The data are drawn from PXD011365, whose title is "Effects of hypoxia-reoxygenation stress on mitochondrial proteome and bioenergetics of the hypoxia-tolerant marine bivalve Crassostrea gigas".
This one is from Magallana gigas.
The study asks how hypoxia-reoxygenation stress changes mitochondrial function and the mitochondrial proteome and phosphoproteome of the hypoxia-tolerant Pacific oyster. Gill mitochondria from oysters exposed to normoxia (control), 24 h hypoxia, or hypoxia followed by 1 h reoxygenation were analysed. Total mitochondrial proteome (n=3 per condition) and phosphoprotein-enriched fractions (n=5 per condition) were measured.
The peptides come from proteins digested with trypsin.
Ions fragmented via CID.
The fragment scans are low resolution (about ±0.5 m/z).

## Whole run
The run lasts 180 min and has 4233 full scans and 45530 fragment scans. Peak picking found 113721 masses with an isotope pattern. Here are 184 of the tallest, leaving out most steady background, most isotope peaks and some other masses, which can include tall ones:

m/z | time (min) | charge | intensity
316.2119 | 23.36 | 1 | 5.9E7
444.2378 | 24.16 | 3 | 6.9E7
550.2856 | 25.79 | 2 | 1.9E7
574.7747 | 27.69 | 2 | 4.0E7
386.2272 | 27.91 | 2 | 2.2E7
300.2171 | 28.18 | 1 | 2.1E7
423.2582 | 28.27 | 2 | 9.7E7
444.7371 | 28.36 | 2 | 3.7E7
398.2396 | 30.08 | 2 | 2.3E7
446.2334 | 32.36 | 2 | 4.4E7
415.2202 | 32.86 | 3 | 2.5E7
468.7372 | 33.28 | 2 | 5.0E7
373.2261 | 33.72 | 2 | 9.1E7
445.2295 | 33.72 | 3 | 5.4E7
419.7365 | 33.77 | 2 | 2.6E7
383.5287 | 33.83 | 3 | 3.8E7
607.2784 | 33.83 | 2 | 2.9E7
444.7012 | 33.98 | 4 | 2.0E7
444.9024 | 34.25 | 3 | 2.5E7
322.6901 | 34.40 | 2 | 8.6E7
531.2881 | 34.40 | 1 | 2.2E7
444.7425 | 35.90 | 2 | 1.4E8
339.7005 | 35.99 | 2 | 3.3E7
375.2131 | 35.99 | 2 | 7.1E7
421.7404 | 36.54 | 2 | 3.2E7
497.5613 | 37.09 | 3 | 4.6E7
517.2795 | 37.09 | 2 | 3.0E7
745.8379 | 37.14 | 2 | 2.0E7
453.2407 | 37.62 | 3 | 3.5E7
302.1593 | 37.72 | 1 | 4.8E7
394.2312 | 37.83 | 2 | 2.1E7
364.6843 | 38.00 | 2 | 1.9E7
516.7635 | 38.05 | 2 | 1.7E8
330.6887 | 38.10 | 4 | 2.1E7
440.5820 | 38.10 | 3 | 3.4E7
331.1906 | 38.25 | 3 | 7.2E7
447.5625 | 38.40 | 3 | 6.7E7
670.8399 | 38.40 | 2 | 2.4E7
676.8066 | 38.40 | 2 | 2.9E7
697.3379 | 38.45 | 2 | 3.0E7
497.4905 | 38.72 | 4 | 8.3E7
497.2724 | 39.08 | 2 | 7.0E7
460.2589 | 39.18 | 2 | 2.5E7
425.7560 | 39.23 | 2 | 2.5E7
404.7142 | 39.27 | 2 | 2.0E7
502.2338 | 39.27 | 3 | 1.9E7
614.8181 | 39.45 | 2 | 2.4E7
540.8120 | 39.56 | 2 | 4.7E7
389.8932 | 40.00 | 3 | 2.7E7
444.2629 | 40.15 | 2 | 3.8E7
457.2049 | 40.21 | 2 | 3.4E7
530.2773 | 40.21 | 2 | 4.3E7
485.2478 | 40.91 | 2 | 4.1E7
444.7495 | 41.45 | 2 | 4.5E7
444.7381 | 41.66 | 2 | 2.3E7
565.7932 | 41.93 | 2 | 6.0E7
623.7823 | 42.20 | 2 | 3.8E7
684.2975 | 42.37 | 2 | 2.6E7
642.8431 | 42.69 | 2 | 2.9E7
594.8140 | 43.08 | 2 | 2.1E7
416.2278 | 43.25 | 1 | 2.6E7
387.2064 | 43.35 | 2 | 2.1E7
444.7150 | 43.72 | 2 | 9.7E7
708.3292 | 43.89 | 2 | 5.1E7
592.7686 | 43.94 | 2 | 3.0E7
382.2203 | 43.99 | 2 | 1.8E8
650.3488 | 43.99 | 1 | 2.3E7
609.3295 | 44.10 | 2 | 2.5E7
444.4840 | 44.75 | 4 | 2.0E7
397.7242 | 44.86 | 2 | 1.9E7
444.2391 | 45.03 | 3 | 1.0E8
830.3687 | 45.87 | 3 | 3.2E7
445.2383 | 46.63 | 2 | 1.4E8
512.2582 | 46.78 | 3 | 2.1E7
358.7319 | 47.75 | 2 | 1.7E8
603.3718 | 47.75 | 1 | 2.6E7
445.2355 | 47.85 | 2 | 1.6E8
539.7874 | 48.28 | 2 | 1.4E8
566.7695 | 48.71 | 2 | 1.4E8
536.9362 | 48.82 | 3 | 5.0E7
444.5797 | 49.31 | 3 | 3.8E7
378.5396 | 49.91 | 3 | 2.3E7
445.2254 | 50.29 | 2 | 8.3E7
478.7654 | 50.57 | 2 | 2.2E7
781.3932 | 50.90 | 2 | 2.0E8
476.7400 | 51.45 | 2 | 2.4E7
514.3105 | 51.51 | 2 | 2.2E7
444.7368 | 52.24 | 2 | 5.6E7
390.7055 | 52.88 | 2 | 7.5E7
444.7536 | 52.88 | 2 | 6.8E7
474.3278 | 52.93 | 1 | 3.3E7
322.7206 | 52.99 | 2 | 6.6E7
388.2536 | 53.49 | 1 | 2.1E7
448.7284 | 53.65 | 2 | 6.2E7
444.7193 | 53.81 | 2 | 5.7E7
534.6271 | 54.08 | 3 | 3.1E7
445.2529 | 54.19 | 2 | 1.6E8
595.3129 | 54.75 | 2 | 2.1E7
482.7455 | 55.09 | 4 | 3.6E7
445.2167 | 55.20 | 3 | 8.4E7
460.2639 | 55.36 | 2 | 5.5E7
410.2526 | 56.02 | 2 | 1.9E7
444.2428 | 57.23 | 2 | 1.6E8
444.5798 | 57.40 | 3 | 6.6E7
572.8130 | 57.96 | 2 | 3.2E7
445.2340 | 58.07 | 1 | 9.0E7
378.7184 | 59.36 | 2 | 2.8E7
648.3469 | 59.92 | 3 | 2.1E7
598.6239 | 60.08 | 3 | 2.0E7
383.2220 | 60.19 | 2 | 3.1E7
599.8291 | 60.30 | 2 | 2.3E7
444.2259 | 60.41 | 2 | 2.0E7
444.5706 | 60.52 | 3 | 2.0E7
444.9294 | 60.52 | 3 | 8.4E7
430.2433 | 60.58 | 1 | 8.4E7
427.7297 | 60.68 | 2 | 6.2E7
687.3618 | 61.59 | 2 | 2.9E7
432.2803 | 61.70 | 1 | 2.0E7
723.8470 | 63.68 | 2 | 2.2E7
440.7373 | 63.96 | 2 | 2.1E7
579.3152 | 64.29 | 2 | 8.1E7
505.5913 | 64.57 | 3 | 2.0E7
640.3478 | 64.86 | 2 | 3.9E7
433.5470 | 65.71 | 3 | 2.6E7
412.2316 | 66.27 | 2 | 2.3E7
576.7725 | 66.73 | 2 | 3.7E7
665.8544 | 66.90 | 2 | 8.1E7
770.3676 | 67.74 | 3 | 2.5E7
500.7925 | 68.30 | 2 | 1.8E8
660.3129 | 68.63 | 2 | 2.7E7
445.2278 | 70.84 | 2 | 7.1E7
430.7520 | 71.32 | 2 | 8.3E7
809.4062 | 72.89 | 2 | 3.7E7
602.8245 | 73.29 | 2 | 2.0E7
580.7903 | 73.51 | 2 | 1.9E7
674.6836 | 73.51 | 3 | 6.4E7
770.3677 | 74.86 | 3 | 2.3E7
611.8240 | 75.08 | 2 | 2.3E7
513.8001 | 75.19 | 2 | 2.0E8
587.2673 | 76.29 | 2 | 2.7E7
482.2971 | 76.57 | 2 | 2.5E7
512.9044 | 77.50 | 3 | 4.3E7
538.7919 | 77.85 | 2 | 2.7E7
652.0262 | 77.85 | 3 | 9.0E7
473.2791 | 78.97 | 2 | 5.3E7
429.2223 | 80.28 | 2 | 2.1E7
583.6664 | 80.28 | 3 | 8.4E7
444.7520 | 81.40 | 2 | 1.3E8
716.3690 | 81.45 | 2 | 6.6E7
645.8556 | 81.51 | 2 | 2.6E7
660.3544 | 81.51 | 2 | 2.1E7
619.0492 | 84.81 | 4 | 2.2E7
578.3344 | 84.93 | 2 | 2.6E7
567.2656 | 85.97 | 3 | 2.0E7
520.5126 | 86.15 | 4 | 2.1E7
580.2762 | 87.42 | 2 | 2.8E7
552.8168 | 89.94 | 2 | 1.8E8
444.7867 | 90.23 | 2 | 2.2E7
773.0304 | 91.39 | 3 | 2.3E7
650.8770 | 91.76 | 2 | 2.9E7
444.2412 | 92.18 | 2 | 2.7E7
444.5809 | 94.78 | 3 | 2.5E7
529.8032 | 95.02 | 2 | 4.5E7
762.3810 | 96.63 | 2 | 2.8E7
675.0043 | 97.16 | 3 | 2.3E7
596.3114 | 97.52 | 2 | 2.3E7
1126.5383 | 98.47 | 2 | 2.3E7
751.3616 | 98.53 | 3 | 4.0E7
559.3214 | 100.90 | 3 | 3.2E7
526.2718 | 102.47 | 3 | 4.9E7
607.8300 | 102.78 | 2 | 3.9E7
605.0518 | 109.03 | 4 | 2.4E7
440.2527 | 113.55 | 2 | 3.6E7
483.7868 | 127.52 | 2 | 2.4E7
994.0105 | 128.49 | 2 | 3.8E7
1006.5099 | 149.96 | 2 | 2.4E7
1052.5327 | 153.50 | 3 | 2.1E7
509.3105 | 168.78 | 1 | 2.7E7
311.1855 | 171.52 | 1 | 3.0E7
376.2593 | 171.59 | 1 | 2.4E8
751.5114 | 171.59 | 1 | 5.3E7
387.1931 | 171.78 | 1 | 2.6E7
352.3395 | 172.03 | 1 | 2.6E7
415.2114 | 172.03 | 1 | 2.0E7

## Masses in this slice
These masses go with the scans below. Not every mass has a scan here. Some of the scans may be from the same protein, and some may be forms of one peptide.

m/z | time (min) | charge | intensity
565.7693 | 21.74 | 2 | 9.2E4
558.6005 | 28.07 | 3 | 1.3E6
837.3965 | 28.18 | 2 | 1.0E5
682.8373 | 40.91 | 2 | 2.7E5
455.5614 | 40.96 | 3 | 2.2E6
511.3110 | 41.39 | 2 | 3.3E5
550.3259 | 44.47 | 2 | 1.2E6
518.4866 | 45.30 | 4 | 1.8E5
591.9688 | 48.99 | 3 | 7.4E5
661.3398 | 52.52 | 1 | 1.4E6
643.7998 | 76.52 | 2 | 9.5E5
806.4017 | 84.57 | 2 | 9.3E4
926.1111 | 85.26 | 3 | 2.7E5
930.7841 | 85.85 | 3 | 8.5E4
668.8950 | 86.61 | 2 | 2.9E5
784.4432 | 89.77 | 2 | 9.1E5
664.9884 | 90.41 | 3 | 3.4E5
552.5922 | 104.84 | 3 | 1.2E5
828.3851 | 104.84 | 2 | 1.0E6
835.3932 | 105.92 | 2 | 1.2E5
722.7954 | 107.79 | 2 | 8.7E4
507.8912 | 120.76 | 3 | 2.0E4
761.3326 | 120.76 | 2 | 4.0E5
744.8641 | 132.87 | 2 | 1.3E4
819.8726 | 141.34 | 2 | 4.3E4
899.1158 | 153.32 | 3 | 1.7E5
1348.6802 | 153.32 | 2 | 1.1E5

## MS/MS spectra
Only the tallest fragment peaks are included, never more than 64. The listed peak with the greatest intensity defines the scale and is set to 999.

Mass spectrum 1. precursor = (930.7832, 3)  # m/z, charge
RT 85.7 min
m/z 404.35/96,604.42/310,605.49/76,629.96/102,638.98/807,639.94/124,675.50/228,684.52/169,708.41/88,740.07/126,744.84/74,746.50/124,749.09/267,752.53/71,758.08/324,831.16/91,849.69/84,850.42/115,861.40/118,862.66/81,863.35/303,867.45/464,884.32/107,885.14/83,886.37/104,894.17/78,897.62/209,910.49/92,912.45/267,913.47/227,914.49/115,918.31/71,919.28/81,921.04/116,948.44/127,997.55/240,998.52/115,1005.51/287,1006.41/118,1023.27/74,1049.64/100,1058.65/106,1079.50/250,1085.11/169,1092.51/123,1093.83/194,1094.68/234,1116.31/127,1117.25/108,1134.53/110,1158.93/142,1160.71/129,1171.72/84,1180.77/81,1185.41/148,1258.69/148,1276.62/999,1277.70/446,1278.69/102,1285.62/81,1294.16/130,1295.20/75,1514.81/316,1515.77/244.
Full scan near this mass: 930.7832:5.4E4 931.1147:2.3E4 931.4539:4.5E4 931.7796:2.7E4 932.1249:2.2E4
Best match: LATGEHVAAFC(pam)LTEPSSGSDAASIQTR
Confidence in the match: 75%
Alternative assignments: something unlisted, 25%
Labelled peaks: 1276.62 is y13, 638.98 is y13 2+, 1277.70 is y13 iso1, 758.08 is b14 2+, 1514.81 is b14, 604.42 is y5, 1005.51 is y10, 749.09 is b14-H2O 2+, 1515.77 is b14 iso1, 997.55 is b10, 675.50 is y6, 897.62 is y17 2+, 684.52 is b13-H2O 2+, 1085.11 is b22-H2O 2+, 948.44 is y9, 746.50 is y7, 1092.51 is y11, 1006.41 is y10 iso1, 861.40 is y8, 998.52 is b10 iso1, 1058.65 is b21 2+, 629.96 is y13-H2O 2+, 1049.64 is b21-H2O 2+, 404.35 is y3, 708.41 is b7, 1171.72 is b11, 605.49 is y5 iso1, 1023.27 is b20 2+, 744.84 is y15-H2O 2+

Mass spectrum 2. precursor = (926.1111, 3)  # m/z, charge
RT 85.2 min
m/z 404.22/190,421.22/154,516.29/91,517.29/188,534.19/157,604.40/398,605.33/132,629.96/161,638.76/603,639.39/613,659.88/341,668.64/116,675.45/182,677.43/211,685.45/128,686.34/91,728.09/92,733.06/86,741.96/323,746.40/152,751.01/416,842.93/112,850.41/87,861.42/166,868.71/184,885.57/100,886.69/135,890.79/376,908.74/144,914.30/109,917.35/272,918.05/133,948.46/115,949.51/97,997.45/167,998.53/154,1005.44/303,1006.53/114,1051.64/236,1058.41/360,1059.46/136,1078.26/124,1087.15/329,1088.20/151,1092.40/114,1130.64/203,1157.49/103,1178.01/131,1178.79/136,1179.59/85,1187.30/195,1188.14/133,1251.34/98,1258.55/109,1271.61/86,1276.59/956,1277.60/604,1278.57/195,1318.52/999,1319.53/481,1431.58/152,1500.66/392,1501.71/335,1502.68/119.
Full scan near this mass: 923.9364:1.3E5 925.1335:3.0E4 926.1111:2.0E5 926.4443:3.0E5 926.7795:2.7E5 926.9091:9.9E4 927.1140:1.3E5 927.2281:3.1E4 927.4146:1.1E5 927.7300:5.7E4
Best match: LATGEHVAAFC(cam)LTEPSSGSDAASIQTR
Confidence in the match: 99%
Labelled peaks: 1276.59 is y13, 1277.60 is y13 iso1, 638.76 is y13 2+, 751.01 is b14 2+, 604.40 is y5, 1500.66 is b14, 890.79 is y17 2+, 1501.71 is b14 iso1, 1087.15 is b22 2+, 741.96 is b14-H2O 2+, 1005.44 is y10, 1051.64 is b21 2+, 677.43 is b13-H2O 2+, 1130.64 is b23 2+, 1187.30 is b24 2+, 404.22 is y3, 517.29 is y4, 675.45 is y6, 997.45 is b10, 861.42 is y8, 629.96 is y13-H2O 2+, 746.40 is y7, 886.69 is b17 2+, 605.33 is y5 iso1, 1178.01 is b24-H2O 2+, 948.46 is y9, 1006.53 is y10 iso1, 1092.40 is y11, 842.93 is b16 2+, 1258.55 is y13-H2O, 1157.49 is b11, 1251.34 is b25 2+, 850.41 is b9, 1179.59 is y12

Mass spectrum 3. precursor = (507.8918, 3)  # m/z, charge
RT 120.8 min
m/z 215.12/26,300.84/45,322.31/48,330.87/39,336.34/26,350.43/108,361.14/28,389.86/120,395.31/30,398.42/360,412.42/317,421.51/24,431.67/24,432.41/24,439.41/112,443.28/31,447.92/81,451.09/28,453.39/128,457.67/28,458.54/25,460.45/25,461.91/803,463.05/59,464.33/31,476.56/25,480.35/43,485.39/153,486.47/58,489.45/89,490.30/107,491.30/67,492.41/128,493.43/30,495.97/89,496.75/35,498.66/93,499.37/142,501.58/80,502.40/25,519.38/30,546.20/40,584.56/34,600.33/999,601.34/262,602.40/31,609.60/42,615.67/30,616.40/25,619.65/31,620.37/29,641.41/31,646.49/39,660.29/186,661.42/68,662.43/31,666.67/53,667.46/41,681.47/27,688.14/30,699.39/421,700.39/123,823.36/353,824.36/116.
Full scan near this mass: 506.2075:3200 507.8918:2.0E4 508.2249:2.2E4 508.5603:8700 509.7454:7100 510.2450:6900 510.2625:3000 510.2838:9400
Best match: AC(cam)WQNYVDYFR
Confidence in the match: 99%
Labelled peaks: 600.33 is y4, 461.91 is b7 2+, 699.39 is y5, 823.36 is b6, 412.42 is b6 2+, 601.34 is y4 iso1, 660.29 is b5, 485.39 is y3, 700.39 is y5 iso1, 824.36 is b6 iso1, 350.43 is y5 2+, 661.42 is b5 iso1, 486.47 is y3 iso1, 322.31 is y2, 546.20 is b4

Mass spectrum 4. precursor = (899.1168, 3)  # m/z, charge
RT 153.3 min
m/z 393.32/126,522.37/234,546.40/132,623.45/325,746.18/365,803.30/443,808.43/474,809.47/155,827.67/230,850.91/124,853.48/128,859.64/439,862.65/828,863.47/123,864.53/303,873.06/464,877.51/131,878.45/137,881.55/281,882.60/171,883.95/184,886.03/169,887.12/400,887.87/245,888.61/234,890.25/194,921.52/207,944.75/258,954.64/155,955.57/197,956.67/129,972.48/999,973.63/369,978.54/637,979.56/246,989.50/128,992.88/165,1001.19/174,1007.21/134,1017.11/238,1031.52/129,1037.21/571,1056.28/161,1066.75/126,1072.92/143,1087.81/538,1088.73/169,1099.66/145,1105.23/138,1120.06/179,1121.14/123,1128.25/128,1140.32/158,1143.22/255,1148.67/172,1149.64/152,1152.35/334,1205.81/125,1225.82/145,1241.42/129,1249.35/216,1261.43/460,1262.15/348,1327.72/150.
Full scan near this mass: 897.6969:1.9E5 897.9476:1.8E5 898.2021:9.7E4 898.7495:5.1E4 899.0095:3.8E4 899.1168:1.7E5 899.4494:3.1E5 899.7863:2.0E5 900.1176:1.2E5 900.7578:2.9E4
Best match: DLGLFGQQIPEEYGGLGLNATEFAR
Confidence in the match: 99%
Labelled peaks: 972.48 is b9, 862.65 is y16 2+, 978.54 is y9, 1037.21 is b20 2+, 1087.81 is b21 2+, 808.43 is y7, 1261.43 is b24 2+, 803.30 is b15 2+, 859.64 is b16 2+ or b8, 973.63 is b9 iso1, 746.18 is b13 2+, 1152.35 is b22 2+, 623.45 is y5, 944.75 is b18 2+, 1143.22 is b22-H2O 2+, 979.56 is y9 iso1, 522.37 is y4, 921.52 is y8, 955.57 is b9-NH3, 1148.67 is y11, 809.47 is y7 iso1, 954.64 is b9-H2O, 1149.64 is y11 iso1, 1327.72 is b12, 546.40 is b5, 956.67 is b9-NH3 iso1, 393.32 is y3, 1205.81 is y22 2+ or y12

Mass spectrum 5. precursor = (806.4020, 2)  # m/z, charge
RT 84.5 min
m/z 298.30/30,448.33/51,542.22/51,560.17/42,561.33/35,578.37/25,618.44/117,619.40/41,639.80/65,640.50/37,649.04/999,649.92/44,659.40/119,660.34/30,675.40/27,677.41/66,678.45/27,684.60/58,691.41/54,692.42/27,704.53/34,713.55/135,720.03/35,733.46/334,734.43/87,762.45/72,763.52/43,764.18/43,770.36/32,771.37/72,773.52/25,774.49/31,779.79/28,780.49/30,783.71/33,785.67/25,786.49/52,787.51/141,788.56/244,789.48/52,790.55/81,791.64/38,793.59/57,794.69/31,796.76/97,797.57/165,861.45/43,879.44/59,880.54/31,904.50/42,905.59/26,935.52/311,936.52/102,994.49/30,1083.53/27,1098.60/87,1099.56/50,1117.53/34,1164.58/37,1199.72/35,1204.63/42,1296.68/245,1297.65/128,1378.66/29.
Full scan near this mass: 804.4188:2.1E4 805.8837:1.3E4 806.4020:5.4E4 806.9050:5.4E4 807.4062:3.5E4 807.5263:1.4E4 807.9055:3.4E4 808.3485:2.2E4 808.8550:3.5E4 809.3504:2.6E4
Best match: VSEPTYMAN(deam)GITLSK
Confidence in the match: 98%
Labelled peaks: 649.04 is y12 2+, 733.46 is y7, 935.52 is y9, 1296.68 is y12, 797.57 is p-H2O 2+, 787.51 is y8-NH3, 713.55 is y13 2+, 1297.65 is y12 iso1, 659.40 is b6-H2O, 618.44 is y6, 936.52 is y9 iso1, 734.43 is y7 iso1, 1098.60 is y10, 677.41 is b6, 879.44 is b8, 786.49 is y8-H2O, 448.33 is y4, 1099.56 is y10 iso1, 861.45 is b8-H2O, 619.40 is y6 iso1, 1164.58 is b11, 1199.72 is y11, 880.54 is b8 iso1, 298.30 is b3-H2O, 994.49 is b9, 1378.66 is b13, 678.45 is b6 iso1

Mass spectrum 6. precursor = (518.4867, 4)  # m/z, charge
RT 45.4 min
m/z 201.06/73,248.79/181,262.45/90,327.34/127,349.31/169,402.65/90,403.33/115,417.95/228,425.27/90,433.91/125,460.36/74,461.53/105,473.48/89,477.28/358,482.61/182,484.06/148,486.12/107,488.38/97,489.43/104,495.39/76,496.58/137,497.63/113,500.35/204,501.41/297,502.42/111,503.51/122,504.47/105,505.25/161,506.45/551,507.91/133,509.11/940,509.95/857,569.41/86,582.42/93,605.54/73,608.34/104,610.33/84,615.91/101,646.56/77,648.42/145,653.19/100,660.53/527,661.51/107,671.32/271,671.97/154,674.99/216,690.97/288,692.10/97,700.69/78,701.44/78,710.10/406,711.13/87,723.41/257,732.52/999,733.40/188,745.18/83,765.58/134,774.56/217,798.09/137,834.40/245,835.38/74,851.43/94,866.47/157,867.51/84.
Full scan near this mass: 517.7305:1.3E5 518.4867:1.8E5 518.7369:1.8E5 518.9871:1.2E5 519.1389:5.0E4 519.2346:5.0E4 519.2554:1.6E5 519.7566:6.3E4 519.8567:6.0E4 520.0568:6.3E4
Best match: unassigned

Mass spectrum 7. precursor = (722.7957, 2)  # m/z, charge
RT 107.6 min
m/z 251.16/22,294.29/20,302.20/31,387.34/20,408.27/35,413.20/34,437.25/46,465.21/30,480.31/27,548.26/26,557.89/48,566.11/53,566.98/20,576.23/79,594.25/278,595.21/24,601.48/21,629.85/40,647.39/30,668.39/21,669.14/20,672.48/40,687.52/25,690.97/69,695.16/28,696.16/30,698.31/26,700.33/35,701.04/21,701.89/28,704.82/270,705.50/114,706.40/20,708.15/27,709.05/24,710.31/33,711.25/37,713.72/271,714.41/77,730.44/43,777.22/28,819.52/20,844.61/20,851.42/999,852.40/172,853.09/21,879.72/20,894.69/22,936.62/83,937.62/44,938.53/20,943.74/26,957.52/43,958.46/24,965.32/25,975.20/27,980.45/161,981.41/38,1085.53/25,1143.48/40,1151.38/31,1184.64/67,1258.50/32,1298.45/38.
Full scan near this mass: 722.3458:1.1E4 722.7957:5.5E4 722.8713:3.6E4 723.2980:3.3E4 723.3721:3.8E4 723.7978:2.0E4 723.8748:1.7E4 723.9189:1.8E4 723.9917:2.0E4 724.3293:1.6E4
Best match: GEDYEPC(cam)NWFK
Confidence in the match: 99%
Labelled peaks: 851.42 is y6, 594.25 is b5 or y4, 713.72 is p-H2O 2+, 852.40 is y6 iso1, 980.45 is y7, 437.25 is a4, 1143.48 is y8, 629.85 is y9 2+, 981.41 is y7 iso1, 1298.45 is b10, 1258.50 is y9, 1151.38 is b9, 302.20 is b3, 465.21 is b4, 480.31 is y3, 965.32 is b8

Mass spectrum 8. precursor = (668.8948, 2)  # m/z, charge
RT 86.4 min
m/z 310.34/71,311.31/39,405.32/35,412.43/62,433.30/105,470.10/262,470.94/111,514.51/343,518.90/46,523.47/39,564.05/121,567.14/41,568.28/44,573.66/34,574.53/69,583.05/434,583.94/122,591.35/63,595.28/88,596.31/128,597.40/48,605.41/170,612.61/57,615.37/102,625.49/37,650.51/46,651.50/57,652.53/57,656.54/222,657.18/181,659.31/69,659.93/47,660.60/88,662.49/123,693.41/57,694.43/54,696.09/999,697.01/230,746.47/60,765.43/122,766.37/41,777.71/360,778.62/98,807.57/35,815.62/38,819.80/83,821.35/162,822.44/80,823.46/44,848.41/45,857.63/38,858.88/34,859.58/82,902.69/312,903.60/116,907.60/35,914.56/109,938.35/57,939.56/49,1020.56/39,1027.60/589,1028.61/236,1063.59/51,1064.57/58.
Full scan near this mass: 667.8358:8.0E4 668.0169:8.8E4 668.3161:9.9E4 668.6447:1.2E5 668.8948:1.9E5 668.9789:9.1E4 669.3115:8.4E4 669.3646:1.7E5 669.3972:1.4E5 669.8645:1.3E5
Best match: LPVPALEQTLQK
Confidence in the match: 99%
Labelled peaks: 1027.60 is y9, 514.51 is y9 2+, 1028.61 is y9 iso1, 564.05 is y10 2+, 859.58 is y7, 310.34 is b3, 591.35 is b6, 746.47 is y6, 659.93 is p-H2O 2+, 848.41 is b8

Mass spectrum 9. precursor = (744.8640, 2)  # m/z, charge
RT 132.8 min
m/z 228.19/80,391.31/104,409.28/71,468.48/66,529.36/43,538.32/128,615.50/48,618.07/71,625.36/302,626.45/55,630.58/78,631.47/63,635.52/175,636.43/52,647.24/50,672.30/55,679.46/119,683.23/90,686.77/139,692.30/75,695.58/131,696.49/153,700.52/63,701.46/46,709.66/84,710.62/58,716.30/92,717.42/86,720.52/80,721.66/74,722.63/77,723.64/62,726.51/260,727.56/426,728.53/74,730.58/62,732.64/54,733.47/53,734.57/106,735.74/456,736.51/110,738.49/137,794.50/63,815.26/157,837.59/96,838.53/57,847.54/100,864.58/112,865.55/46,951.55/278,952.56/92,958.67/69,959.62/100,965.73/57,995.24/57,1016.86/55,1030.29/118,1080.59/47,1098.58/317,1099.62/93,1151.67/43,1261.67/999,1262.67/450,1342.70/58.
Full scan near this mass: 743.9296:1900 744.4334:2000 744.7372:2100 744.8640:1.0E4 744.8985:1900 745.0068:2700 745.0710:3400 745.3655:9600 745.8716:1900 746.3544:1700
Best match: VQYFNVLSEMMK
Confidence in the match: 99%
Labelled peaks: 1261.67 is y10, 735.74 is p-H2O 2+, 1262.67 is y10 iso1, 1098.58 is y9, 625.36 is y5, 951.55 is y8 or b8, 738.49 is y6, 695.58 is y11 2+, 538.32 is y4 or b4, 864.58 is b7, 391.31 is b3, 847.54 is b7-NH3, 837.59 is y7, 1099.62 is y9 iso1, 228.19 is b2, 409.28 is y3, 1342.70 is b11, 838.53 is y7 iso1, 626.45 is y5 iso1, 865.55 is b7 iso1

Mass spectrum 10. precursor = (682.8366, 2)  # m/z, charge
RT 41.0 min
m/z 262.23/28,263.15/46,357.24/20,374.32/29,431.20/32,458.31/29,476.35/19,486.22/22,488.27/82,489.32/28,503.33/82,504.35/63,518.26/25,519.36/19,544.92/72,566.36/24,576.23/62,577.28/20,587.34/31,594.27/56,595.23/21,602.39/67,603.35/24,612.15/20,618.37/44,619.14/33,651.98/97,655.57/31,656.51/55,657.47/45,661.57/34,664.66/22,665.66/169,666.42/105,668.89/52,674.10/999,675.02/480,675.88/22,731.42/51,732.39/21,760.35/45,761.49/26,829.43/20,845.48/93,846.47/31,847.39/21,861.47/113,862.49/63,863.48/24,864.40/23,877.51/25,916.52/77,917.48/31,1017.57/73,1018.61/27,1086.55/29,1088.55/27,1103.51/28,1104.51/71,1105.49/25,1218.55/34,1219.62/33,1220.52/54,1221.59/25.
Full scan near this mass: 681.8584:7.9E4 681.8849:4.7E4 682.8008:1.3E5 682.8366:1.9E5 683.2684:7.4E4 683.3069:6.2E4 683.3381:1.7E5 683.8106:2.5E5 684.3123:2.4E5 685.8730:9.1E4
Best match: EFGGITSGKPEDK
Confidence in the match: 85%
Alternative assignments: something unlisted, 15%
Labelled peaks: 674.10 is p-H2O 2+, 861.47 is y8, 488.27 is y4, 862.49 is y8 iso1, 731.42 is b8-H2O, 760.35 is y7, 587.34 is b6-H2O, 1086.55 is b11-NH3, 1103.51 is b11, 489.32 is y4 iso1, 262.23 is y2, 1088.55 is y11, 761.49 is y7 iso1, 877.51 is b9, 486.22 is b5-H2O, 732.39 is b8-H2O iso1, 476.35 is a5

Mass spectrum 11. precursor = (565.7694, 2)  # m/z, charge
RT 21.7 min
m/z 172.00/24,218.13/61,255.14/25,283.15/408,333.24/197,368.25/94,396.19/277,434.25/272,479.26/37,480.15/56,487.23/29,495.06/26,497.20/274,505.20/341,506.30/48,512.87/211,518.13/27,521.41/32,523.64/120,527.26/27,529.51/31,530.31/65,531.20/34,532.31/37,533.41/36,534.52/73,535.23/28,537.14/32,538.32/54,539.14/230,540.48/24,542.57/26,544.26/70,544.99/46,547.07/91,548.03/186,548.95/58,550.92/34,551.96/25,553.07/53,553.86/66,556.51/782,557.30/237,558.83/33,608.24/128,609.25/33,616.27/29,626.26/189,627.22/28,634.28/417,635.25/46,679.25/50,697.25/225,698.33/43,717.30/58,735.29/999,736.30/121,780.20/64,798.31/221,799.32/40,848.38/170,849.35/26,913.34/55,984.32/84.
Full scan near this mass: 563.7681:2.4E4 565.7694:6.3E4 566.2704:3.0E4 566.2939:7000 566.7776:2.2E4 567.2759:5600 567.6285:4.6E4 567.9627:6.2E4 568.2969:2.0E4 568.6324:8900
Best match: none found

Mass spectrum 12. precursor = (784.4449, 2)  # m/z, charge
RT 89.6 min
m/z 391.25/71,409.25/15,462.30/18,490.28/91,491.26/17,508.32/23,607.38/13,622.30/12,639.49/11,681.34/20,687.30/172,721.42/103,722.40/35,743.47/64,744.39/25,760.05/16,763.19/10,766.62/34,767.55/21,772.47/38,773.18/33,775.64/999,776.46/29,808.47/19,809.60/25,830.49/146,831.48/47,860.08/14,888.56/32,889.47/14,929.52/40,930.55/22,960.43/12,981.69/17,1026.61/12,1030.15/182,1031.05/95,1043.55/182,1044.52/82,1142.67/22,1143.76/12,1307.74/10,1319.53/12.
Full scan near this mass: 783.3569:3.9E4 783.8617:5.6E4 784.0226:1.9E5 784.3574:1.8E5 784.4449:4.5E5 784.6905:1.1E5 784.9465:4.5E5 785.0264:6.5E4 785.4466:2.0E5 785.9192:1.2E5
Best match: QPVTVNVSPGVVFPK
Confidence in the match: 99%
Labelled peaks: 775.64 is p-H2O 2+, 1043.55 is y10, 830.49 is y8, 721.42 is b7-NH3, 490.28 is y4, 1044.52 is y10 iso1, 391.25 is y3, 743.47 is y7, 831.48 is y8 iso1, 929.52 is y9, 722.40 is b7-NH3 iso1, 744.39 is y7 iso1, 508.32 is b5-NH3, 1142.67 is y11, 930.55 is y9 iso1, 808.47 is b8-NH3, 491.26 is y4 iso1, 409.25 is b4-NH3, 1143.76 is y11 iso1, 622.30 is b6-NH3, 1307.74 is b13-NH3

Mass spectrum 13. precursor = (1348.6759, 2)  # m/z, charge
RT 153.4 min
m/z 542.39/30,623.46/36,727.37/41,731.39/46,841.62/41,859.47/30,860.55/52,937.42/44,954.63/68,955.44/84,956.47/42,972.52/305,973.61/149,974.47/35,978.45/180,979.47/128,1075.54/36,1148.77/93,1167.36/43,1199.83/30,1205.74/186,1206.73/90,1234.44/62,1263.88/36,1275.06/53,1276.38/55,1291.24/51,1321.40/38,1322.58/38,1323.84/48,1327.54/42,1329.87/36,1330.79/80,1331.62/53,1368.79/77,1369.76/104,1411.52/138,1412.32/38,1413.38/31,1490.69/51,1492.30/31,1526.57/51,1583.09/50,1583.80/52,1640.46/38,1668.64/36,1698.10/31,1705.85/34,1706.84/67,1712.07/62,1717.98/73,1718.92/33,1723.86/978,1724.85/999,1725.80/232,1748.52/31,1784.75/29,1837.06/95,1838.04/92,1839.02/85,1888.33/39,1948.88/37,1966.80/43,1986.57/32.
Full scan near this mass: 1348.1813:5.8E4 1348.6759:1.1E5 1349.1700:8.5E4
Best match: DLGLFGQQIPEEYGGLGLNATEFAR with an M+1 precursor
Confidence in the match: 90%
Labelled peaks: 1724.85 is y16 iso1, 1723.86 is y16, 972.52 is b9, 1205.74 is y12, 978.45 is y9, 973.61 is b9 iso1, 979.47 is y9 iso1, 1837.06 is y17, 1148.77 is y11, 1838.04 is y17 iso1, 1206.73 is y12 iso1, 955.44 is b9-NH3, 1368.79 is y13, 1717.98 is b16, 954.63 is b9-H2O, 1706.84 is y16-NH3, 1234.44 is y23 2+, 1490.69 is b13, 731.39 is b7, 956.47 is b9-NH3 iso1, 841.62 is b8-H2O, 623.46 is y5, 1075.54 is y20 2+, 1705.85 is y16-H2O, 1718.92 is b16 iso1, 859.47 is b8

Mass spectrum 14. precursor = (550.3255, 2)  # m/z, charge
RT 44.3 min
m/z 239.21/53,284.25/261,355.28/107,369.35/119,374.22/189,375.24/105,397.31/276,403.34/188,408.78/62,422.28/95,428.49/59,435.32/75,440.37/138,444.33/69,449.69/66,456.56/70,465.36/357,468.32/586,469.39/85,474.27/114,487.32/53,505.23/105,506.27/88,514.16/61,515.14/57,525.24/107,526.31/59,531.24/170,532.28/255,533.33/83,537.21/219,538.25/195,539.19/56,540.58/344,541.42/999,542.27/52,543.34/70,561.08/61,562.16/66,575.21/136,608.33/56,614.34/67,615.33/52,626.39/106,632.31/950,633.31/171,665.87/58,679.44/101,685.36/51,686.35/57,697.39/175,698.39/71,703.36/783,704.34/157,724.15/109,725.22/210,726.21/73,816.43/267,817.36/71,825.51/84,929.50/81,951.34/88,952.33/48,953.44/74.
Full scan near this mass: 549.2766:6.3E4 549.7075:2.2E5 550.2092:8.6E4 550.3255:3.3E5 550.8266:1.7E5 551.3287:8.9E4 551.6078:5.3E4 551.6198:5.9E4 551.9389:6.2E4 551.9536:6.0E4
Best match: GILIAGTAQQK
Confidence in the match: 99%
Labelled peaks: 541.42 is p-H2O 2+, 632.31 is y6, 703.36 is y7, 468.32 is b5, 465.36 is y9 2+, 397.31 is b4, 816.43 is y8, 284.25 is b3, 403.34 is y3, 697.39 is b8, 633.31 is y6 iso1, 704.34 is y7 iso1, 575.21 is y5, 369.35 is a4, 474.27 is y4, 525.24 is b6, 626.39 is b7, 679.44 is b8-H2O, 469.39 is b5 iso1, 825.51 is b9, 929.50 is y9, 953.44 is b10, 698.39 is b8 iso1, 817.36 is y8 iso1, 614.34 is y6-H2O, 408.78 is y8 2+, 686.35 is y7-NH3, 608.33 is b7-H2O, 685.36 is y7-H2O

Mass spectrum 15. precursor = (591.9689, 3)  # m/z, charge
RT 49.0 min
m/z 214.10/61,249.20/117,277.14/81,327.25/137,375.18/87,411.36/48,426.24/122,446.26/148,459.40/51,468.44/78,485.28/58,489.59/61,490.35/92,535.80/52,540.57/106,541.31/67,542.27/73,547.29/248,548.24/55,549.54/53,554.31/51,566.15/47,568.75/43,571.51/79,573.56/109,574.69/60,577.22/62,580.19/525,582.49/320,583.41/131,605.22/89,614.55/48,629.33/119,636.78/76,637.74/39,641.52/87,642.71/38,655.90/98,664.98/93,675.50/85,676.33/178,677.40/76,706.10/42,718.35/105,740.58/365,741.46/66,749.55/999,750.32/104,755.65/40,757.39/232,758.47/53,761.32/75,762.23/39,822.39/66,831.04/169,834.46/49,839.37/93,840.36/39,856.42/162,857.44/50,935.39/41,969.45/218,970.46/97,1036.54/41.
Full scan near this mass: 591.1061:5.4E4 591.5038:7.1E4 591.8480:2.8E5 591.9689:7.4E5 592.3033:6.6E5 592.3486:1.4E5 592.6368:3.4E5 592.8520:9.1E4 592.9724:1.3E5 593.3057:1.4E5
Best match: LYSKPC(pam)ATYETASLR
Confidence in the match: 70%
Alternative assignments: something unlisted, 30%
Labelled peaks: 749.55 is y13 2+, 740.58 is y13-H2O 2+, 547.29 is y5, 676.33 is y6, 831.04 is y14 2+, 446.26 is y4, 249.20 is a2, 655.90 is b11-H2O 2+, 664.98 is b11 2+, 839.37 is y7, 605.22 is b10-H2O 2+, 375.18 is y3, 277.14 is b2, 468.44 is b8 2+, 677.40 is y6 iso1, 548.24 is y5 iso1, 834.46 is b7, 614.55 is b10 2+, 706.10 is y12 2+, 935.39 is b8, 840.36 is y7 iso1

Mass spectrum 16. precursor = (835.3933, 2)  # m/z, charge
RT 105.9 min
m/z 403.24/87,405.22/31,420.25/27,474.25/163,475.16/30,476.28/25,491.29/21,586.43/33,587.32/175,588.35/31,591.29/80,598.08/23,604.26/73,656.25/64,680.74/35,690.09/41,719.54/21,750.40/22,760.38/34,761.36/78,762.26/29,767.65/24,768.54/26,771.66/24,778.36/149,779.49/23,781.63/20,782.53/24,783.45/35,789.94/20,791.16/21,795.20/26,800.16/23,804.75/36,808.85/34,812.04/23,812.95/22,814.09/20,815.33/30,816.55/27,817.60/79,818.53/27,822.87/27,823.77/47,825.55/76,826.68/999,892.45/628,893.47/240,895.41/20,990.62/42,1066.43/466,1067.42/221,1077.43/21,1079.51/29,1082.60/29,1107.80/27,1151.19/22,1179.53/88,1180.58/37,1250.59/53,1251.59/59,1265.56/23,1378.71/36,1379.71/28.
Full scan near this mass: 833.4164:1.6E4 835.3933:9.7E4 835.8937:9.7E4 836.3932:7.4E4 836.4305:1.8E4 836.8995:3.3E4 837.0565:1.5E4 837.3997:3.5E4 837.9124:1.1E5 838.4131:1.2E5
Best match: QYQALC(pam)PGFWTER
Confidence in the match: 90%
Labelled peaks: 826.68 is p-H2O 2+, 892.45 is y7, 1066.43 is y8, 893.47 is y7 iso1, 1067.42 is y8 iso1, 587.32 is b5-NH3, 474.25 is b4-NH3, 778.36 is b6, 1179.53 is y9, 403.24 is b3-NH3, 591.29 is y4, 761.36 is b6-NH3, 604.26 is b5, 1250.59 is y10, 1180.58 is y9 iso1, 1378.71 is y11, 760.38 is b6-H2O, 586.43 is b5-H2O, 405.22 is y3, 588.35 is b5-NH3 iso1, 475.16 is b4-NH3 iso1, 762.26 is b6-NH3 iso1, 1079.51 is b9, 1379.71 is y11 iso1, 420.25 is b3, 779.49 is b6 iso1, 1265.56 is b10, 750.40 is a6, 491.29 is b4

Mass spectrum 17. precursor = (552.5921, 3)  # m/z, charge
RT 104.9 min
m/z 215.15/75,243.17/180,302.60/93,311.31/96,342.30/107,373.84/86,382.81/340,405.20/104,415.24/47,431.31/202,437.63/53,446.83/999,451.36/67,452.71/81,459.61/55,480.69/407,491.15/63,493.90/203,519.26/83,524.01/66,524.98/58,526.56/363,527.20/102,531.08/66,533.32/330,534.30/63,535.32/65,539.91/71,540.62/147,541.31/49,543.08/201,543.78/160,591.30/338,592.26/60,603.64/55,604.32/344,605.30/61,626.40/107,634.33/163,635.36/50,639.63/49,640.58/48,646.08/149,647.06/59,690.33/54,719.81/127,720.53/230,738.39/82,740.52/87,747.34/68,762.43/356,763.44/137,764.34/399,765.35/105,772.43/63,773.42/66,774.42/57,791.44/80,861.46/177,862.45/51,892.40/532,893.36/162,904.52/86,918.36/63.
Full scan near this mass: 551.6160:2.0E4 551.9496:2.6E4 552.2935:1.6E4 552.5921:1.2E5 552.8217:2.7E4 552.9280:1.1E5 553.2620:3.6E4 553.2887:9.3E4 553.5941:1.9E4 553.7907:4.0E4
Against scan 16, this peptide measures about 14.02 Da lighter. Shared peaks include that scan's b4, b5, y3, y4 and y7.
Best match: QYQALC(cam)PGFWTER
Confidence in the match: 99%
Labelled peaks: 446.83 is y7 2+, 892.40 is y7, 764.34 is b6 or y12 2+, 526.56 is y8 2+, 604.32 is b5, 382.81 is b6 2+, 591.30 is y4, 533.32 is b9 2+, 431.31 is b7 2+, 861.46 is b7, 893.36 is y7 iso1, 626.40 is b10 2+, 405.20 is y3, 373.84 is b6-H2O 2+, 738.39 is y5, 747.34 is b6-NH3, 918.36 is b8, 491.15 is b4, 605.30 is b5 iso1, 592.26 is y4 iso1, 862.45 is b7 iso1

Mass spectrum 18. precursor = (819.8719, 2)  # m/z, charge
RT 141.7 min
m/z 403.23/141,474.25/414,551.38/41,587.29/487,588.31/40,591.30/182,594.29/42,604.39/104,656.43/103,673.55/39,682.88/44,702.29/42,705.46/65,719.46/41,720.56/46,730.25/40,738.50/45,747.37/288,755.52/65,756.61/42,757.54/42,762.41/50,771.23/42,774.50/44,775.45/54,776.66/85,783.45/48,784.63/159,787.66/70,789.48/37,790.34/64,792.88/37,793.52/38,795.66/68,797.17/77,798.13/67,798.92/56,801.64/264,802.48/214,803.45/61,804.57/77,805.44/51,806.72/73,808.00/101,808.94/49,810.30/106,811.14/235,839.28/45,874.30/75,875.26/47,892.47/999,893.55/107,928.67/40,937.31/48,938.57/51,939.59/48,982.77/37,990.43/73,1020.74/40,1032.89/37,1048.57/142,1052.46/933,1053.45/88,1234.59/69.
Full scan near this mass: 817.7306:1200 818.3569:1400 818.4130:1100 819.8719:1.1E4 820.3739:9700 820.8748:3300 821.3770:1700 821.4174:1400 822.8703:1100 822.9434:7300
Against scan 17, the neutral mass is about 17.03 Da lighter. Recurring here: that scan's y4, y5 and y7. Moved by the same mass: that scan's b4 to 474.25, b5 to 587.29.
Best match: (pyro)-QYQALC(cam)PGFWTER
Confidence in the match: 99%
Labelled peaks: 892.47 is y7, 1052.46 is y8, 587.29 is b5, 474.25 is b4, 747.37 is b6, 811.14 is p-H2O 2+, 591.30 is y4, 1048.57 is b9, 403.23 is b3, 893.55 is y7 iso1, 1053.45 is y8 iso1, 1234.59 is b10, 738.50 is y5, 682.88 is y11 2+, 730.25 is b6-NH3, 588.31 is b5 iso1

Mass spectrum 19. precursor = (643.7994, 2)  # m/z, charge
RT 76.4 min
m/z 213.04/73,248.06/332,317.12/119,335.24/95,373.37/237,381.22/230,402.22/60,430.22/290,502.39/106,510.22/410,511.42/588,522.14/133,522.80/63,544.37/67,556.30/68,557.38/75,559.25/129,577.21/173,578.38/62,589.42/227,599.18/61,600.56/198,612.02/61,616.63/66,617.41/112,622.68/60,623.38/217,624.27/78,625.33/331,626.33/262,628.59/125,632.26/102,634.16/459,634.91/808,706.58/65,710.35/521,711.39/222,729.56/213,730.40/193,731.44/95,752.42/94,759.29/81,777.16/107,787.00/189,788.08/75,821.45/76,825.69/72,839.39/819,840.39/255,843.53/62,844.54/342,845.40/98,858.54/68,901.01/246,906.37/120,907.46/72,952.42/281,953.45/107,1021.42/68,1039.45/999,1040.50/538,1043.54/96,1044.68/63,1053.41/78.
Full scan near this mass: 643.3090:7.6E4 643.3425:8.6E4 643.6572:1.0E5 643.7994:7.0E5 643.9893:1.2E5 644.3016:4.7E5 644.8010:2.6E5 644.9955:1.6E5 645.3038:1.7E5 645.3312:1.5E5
Best match: SC(cam)SIESLEFSK
Confidence in the match: 99%
Labelled peaks: 1039.45 is y9, 839.39 is y7, 634.91 is p-H2O 2+, 511.42 is y9-H2O 2+, 1040.50 is y9 iso1, 710.35 is y6, 510.22 is y4, 248.06 is b2, 430.22 is b4-H2O, 952.42 is y8, 840.39 is y7 iso1, 381.22 is y3, 711.39 is y6 iso1, 623.38 is y5, 600.56 is y10 2+, 577.21 is b5, 559.25 is b5-H2O, 906.37 is b8, 317.12 is b3-H2O, 953.45 is y8 iso1, 759.29 is b7-H2O, 1053.41 is b9, 624.27 is y5 iso1, 821.45 is y7-H2O, 907.46 is b8 iso1, 1021.42 is y9-H2O, 578.38 is b5 iso1

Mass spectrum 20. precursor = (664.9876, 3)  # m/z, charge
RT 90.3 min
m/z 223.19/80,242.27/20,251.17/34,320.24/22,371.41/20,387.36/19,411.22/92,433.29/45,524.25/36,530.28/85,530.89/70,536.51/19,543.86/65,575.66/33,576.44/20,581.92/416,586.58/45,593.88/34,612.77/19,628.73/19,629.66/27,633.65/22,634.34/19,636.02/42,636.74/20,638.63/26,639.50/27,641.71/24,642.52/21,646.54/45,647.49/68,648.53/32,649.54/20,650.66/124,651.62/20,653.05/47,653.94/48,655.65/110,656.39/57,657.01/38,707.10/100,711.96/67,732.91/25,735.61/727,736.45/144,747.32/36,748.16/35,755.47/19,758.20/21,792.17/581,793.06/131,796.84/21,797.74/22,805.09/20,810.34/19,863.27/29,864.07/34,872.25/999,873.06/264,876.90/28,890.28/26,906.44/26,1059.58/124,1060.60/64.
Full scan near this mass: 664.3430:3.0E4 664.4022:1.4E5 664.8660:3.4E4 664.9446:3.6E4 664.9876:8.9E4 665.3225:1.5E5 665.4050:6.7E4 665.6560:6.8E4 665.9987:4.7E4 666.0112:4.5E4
Best match: SYC(cam)LGLQNADHEIMLTK
Confidence in the match: 90%
Labelled peaks: 872.25 is y15 2+, 735.61 is y13 2+, 792.17 is y14 2+, 581.92 is y15 3+, 650.66 is y11 2+, 707.10 is y12 2+, 411.22 is b3, 223.19 is a2, 586.58 is y10 2+, 524.25 is b4, 251.17 is b2

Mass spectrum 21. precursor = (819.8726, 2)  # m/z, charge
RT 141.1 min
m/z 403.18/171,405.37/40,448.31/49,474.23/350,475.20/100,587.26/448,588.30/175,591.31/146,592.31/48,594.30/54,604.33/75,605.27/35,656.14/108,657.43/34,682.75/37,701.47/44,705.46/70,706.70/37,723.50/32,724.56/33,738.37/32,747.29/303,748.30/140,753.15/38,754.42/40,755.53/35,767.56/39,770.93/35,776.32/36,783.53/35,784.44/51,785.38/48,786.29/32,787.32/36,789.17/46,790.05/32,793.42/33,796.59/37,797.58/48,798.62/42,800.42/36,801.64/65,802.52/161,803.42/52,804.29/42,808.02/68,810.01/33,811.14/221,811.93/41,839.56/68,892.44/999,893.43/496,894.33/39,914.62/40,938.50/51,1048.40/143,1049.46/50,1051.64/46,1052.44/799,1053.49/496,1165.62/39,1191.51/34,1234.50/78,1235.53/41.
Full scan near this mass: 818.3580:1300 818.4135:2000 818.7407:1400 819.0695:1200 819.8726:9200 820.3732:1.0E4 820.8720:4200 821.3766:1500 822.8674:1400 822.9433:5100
Same precursor as scan 18. Shared peaks include scan 18's b5, b6, b9, b10, y4, y5, y7 and y8.
Best match: (pyro)-QYQALC(cam)PGFWTER
Confidence in the match: 99%
Labelled peaks: 892.44 is y7, 1052.44 is y8, 893.43 is y7 iso1, 1053.49 is y8 iso1, 587.26 is b5, 474.23 is b4, 747.29 is b6, 811.14 is p-H2O 2+, 588.30 is b5 iso1, 403.18 is b3, 591.31 is y4, 1048.40 is b9, 748.30 is b6 iso1, 475.20 is b4 iso1, 1234.50 is b10, 1049.46 is b9 iso1, 592.31 is y4 iso1, 1235.53 is b10 iso1, 1165.62 is y9, 738.37 is y5

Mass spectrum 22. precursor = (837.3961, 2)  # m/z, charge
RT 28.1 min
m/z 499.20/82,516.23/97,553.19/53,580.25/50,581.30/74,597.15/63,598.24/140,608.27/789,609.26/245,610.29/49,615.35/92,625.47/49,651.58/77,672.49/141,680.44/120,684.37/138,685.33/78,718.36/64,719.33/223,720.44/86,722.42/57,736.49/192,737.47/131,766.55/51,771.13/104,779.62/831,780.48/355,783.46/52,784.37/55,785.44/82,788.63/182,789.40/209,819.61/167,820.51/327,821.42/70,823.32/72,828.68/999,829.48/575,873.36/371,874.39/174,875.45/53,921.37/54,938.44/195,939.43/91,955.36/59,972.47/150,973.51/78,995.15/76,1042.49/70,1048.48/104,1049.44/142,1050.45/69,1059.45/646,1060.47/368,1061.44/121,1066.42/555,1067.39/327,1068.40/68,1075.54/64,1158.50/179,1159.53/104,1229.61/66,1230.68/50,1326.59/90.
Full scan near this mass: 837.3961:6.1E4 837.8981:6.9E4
Best match: NSENAVSVHQPYNSK
Confidence in the match: 99%
Labelled peaks: 828.68 is p-H2O 2+, 608.27 is y5, 1059.45 is y9, 1066.42 is b10, 873.36 is y7, 1060.47 is y9 iso1, 1067.39 is b10 iso1, 609.26 is y5 iso1, 719.33 is y6-NH3, 938.44 is b9, 1158.50 is y10, 874.39 is y7 iso1, 972.47 is y8, 1049.44 is b10-NH3, 672.49 is y12 2+, 598.24 is b6-NH3, 1159.53 is y10 iso1, 1048.48 is b10-H2O, 516.23 is b5, 615.35 is b6 or y11 2+, 939.43 is b9 iso1, 1326.59 is b12, 720.44 is y6-NH3 iso1, 499.20 is b5-NH3, 973.51 is y8 iso1, 1042.49 is y9-NH3, 1050.45 is b10-NH3 iso1, 1229.61 is y11, 718.36 is y6-H2O, 597.15 is b6-H2O, 955.36 is y8-NH3, 784.37 is b8-NH3, 921.37 is b9-NH3, 783.46 is b8-H2O, 1230.68 is y11 iso1

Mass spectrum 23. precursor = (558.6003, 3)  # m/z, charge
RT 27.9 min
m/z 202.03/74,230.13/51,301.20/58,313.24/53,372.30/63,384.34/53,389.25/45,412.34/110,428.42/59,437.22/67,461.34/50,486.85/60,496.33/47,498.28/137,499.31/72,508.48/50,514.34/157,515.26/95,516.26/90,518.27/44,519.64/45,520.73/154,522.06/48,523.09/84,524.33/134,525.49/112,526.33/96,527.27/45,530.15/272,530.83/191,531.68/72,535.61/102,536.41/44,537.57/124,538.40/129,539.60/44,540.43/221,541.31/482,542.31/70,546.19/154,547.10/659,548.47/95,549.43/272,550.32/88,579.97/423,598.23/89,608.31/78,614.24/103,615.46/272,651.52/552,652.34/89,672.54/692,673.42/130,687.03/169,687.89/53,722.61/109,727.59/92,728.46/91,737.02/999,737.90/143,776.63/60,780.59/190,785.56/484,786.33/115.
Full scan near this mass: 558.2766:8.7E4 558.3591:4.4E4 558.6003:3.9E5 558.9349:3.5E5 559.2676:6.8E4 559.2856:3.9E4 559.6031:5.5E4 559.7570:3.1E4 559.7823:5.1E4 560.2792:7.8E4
Best match: NSENAVSVHQPYNSK
Confidence in the match: 99%
Labelled peaks: 737.02 is y13 2+, 672.54 is y12 2+, 579.97 is y10 2+, 530.15 is y9 2+, 615.46 is y11 2+ or b6, 780.59 is y14 2+, 498.28 is b5-H2O, 598.23 is b6-NH3, 608.31 is y5, 202.03 is b2, 437.22 is y7 2+, 486.85 is y8 2+

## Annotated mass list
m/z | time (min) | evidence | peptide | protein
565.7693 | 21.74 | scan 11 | no label | -
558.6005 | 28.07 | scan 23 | NSENAVSVHQPYNSK | Acyl-CoA dehydrogenase family member 9, mitochondrial (A0A8W8LL99)
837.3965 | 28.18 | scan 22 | NSENAVSVHQPYNSK | Acyl-CoA dehydrogenase family member 9, mitochondrial (A0A8W8LL99)
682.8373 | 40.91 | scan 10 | EFGGITSGKPEDK | Acyl-CoA dehydrogenase family member 9, mitochondrial (A0A8W8LL99)
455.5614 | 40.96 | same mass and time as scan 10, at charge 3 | EFGGITSGKPEDK | Acyl-CoA dehydrogenase family member 9, mitochondrial (A0A8W8LL99)
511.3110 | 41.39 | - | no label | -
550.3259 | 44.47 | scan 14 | GILIAGTAQQK | Acyl-CoA dehydrogenase family member 9, mitochondrial (A0A8W8LL99)
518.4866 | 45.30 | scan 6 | no label | -
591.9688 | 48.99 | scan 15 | LYSKPC(pam)ATYETASLR (uncertain) | Carnitine O-acetyltransferase (K1Q257), if the peptide is right
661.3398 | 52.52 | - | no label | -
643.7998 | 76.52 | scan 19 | SC(cam)SIESLEFSK | Carnitine O-acetyltransferase (K1Q257)
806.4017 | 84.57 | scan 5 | VSEPTYMAN(deam)GITLSK | Paraoxonase (A0A8W8KVZ6)
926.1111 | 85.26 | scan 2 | LATGEHVAAFC(cam)LTEPSSGSDAASIQTR | Acyl-CoA dehydrogenase family member 9, mitochondrial (A0A8W8LL99)
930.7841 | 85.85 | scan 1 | LATGEHVAAFC(pam)LTEPSSGSDAASIQTR (uncertain) | Acyl-CoA dehydrogenase family member 9, mitochondrial (A0A8W8LL99), if the peptide is right
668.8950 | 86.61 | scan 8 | LPVPALEQTLQK | Carnitine O-acetyltransferase (K1Q257)
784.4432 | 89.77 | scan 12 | QPVTVNVSPGVVFPK | Carnitine O-acetyltransferase (K1Q257)
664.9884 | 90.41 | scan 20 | SYC(cam)LGLQNADHEIMLTK | Acyl-CoA dehydrogenase family member 9, mitochondrial (A0A8W8LL99)
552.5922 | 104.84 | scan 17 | QYQALC(cam)PGFWTER | Cytochrome c oxidase subunit 6B1 (K1REQ4)
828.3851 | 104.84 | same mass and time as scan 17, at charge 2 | QYQALC(cam)PGFWTER | Cytochrome c oxidase subunit 6B1 (K1REQ4)
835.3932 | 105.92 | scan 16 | QYQALC(pam)PGFWTER | Cytochrome c oxidase subunit 6B1 (K1REQ4)
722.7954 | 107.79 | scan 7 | GEDYEPC(cam)NWFK | Cytochrome c oxidase subunit 6B1 (K1REQ4)
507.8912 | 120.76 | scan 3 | AC(cam)WQNYVDYFR | Cytochrome c oxidase subunit 6B1 (K1REQ4)
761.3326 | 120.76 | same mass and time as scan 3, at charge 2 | AC(cam)WQNYVDYFR | Cytochrome c oxidase subunit 6B1 (K1REQ4)
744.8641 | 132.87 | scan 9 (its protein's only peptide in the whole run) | VQYFNVLSEMMK | Tryptophan 2,3-dioxygenase (A0A8W8KZD0) (rests on one peptide)
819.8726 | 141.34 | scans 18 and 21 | (pyro)-QYQALC(cam)PGFWTER | Cytochrome c oxidase subunit 6B1 (K1REQ4)
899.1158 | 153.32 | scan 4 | DLGLFGQQIPEEYGGLGLNATEFAR | Acyl-CoA dehydrogenase family member 9, mitochondrial (A0A8W8LL99)
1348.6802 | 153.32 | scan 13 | DLGLFGQQIPEEYGGLGLNATEFAR with an M+1 precursor | Acyl-CoA dehydrogenase family member 9, mitochondrial (A0A8W8LL99)

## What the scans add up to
- Scans 2, 4, 10, 13, 14, 20, 22 and 23: 6 peptides of Acyl-CoA dehydrogenase family member 9, mitochondrial (A0A8W8LL99, Magallana gigas). These scans cover residues 134-158, 183-193, 200-226, 280-292, 513-527 and 597-613 of its 665 residues. Scan 1 may belong here too.
- Scans 3, 7, 16, 17, 18 and 21: 3 peptides of Cytochrome c oxidase subunit 6B1 (CGI_10012919, K1REQ4, Magallana gigas). These scans cover residues 43-53, 59-69 and 71-83 of its 97 residues.
- Scans 8, 12 and 19: 3 peptides of Carnitine O-acetyltransferase (CGI_10023064, K1Q257, Magallana gigas). These scans cover residues 22-33, 94-108 and 453-463 of its 609 residues. Scan 15 may belong here too.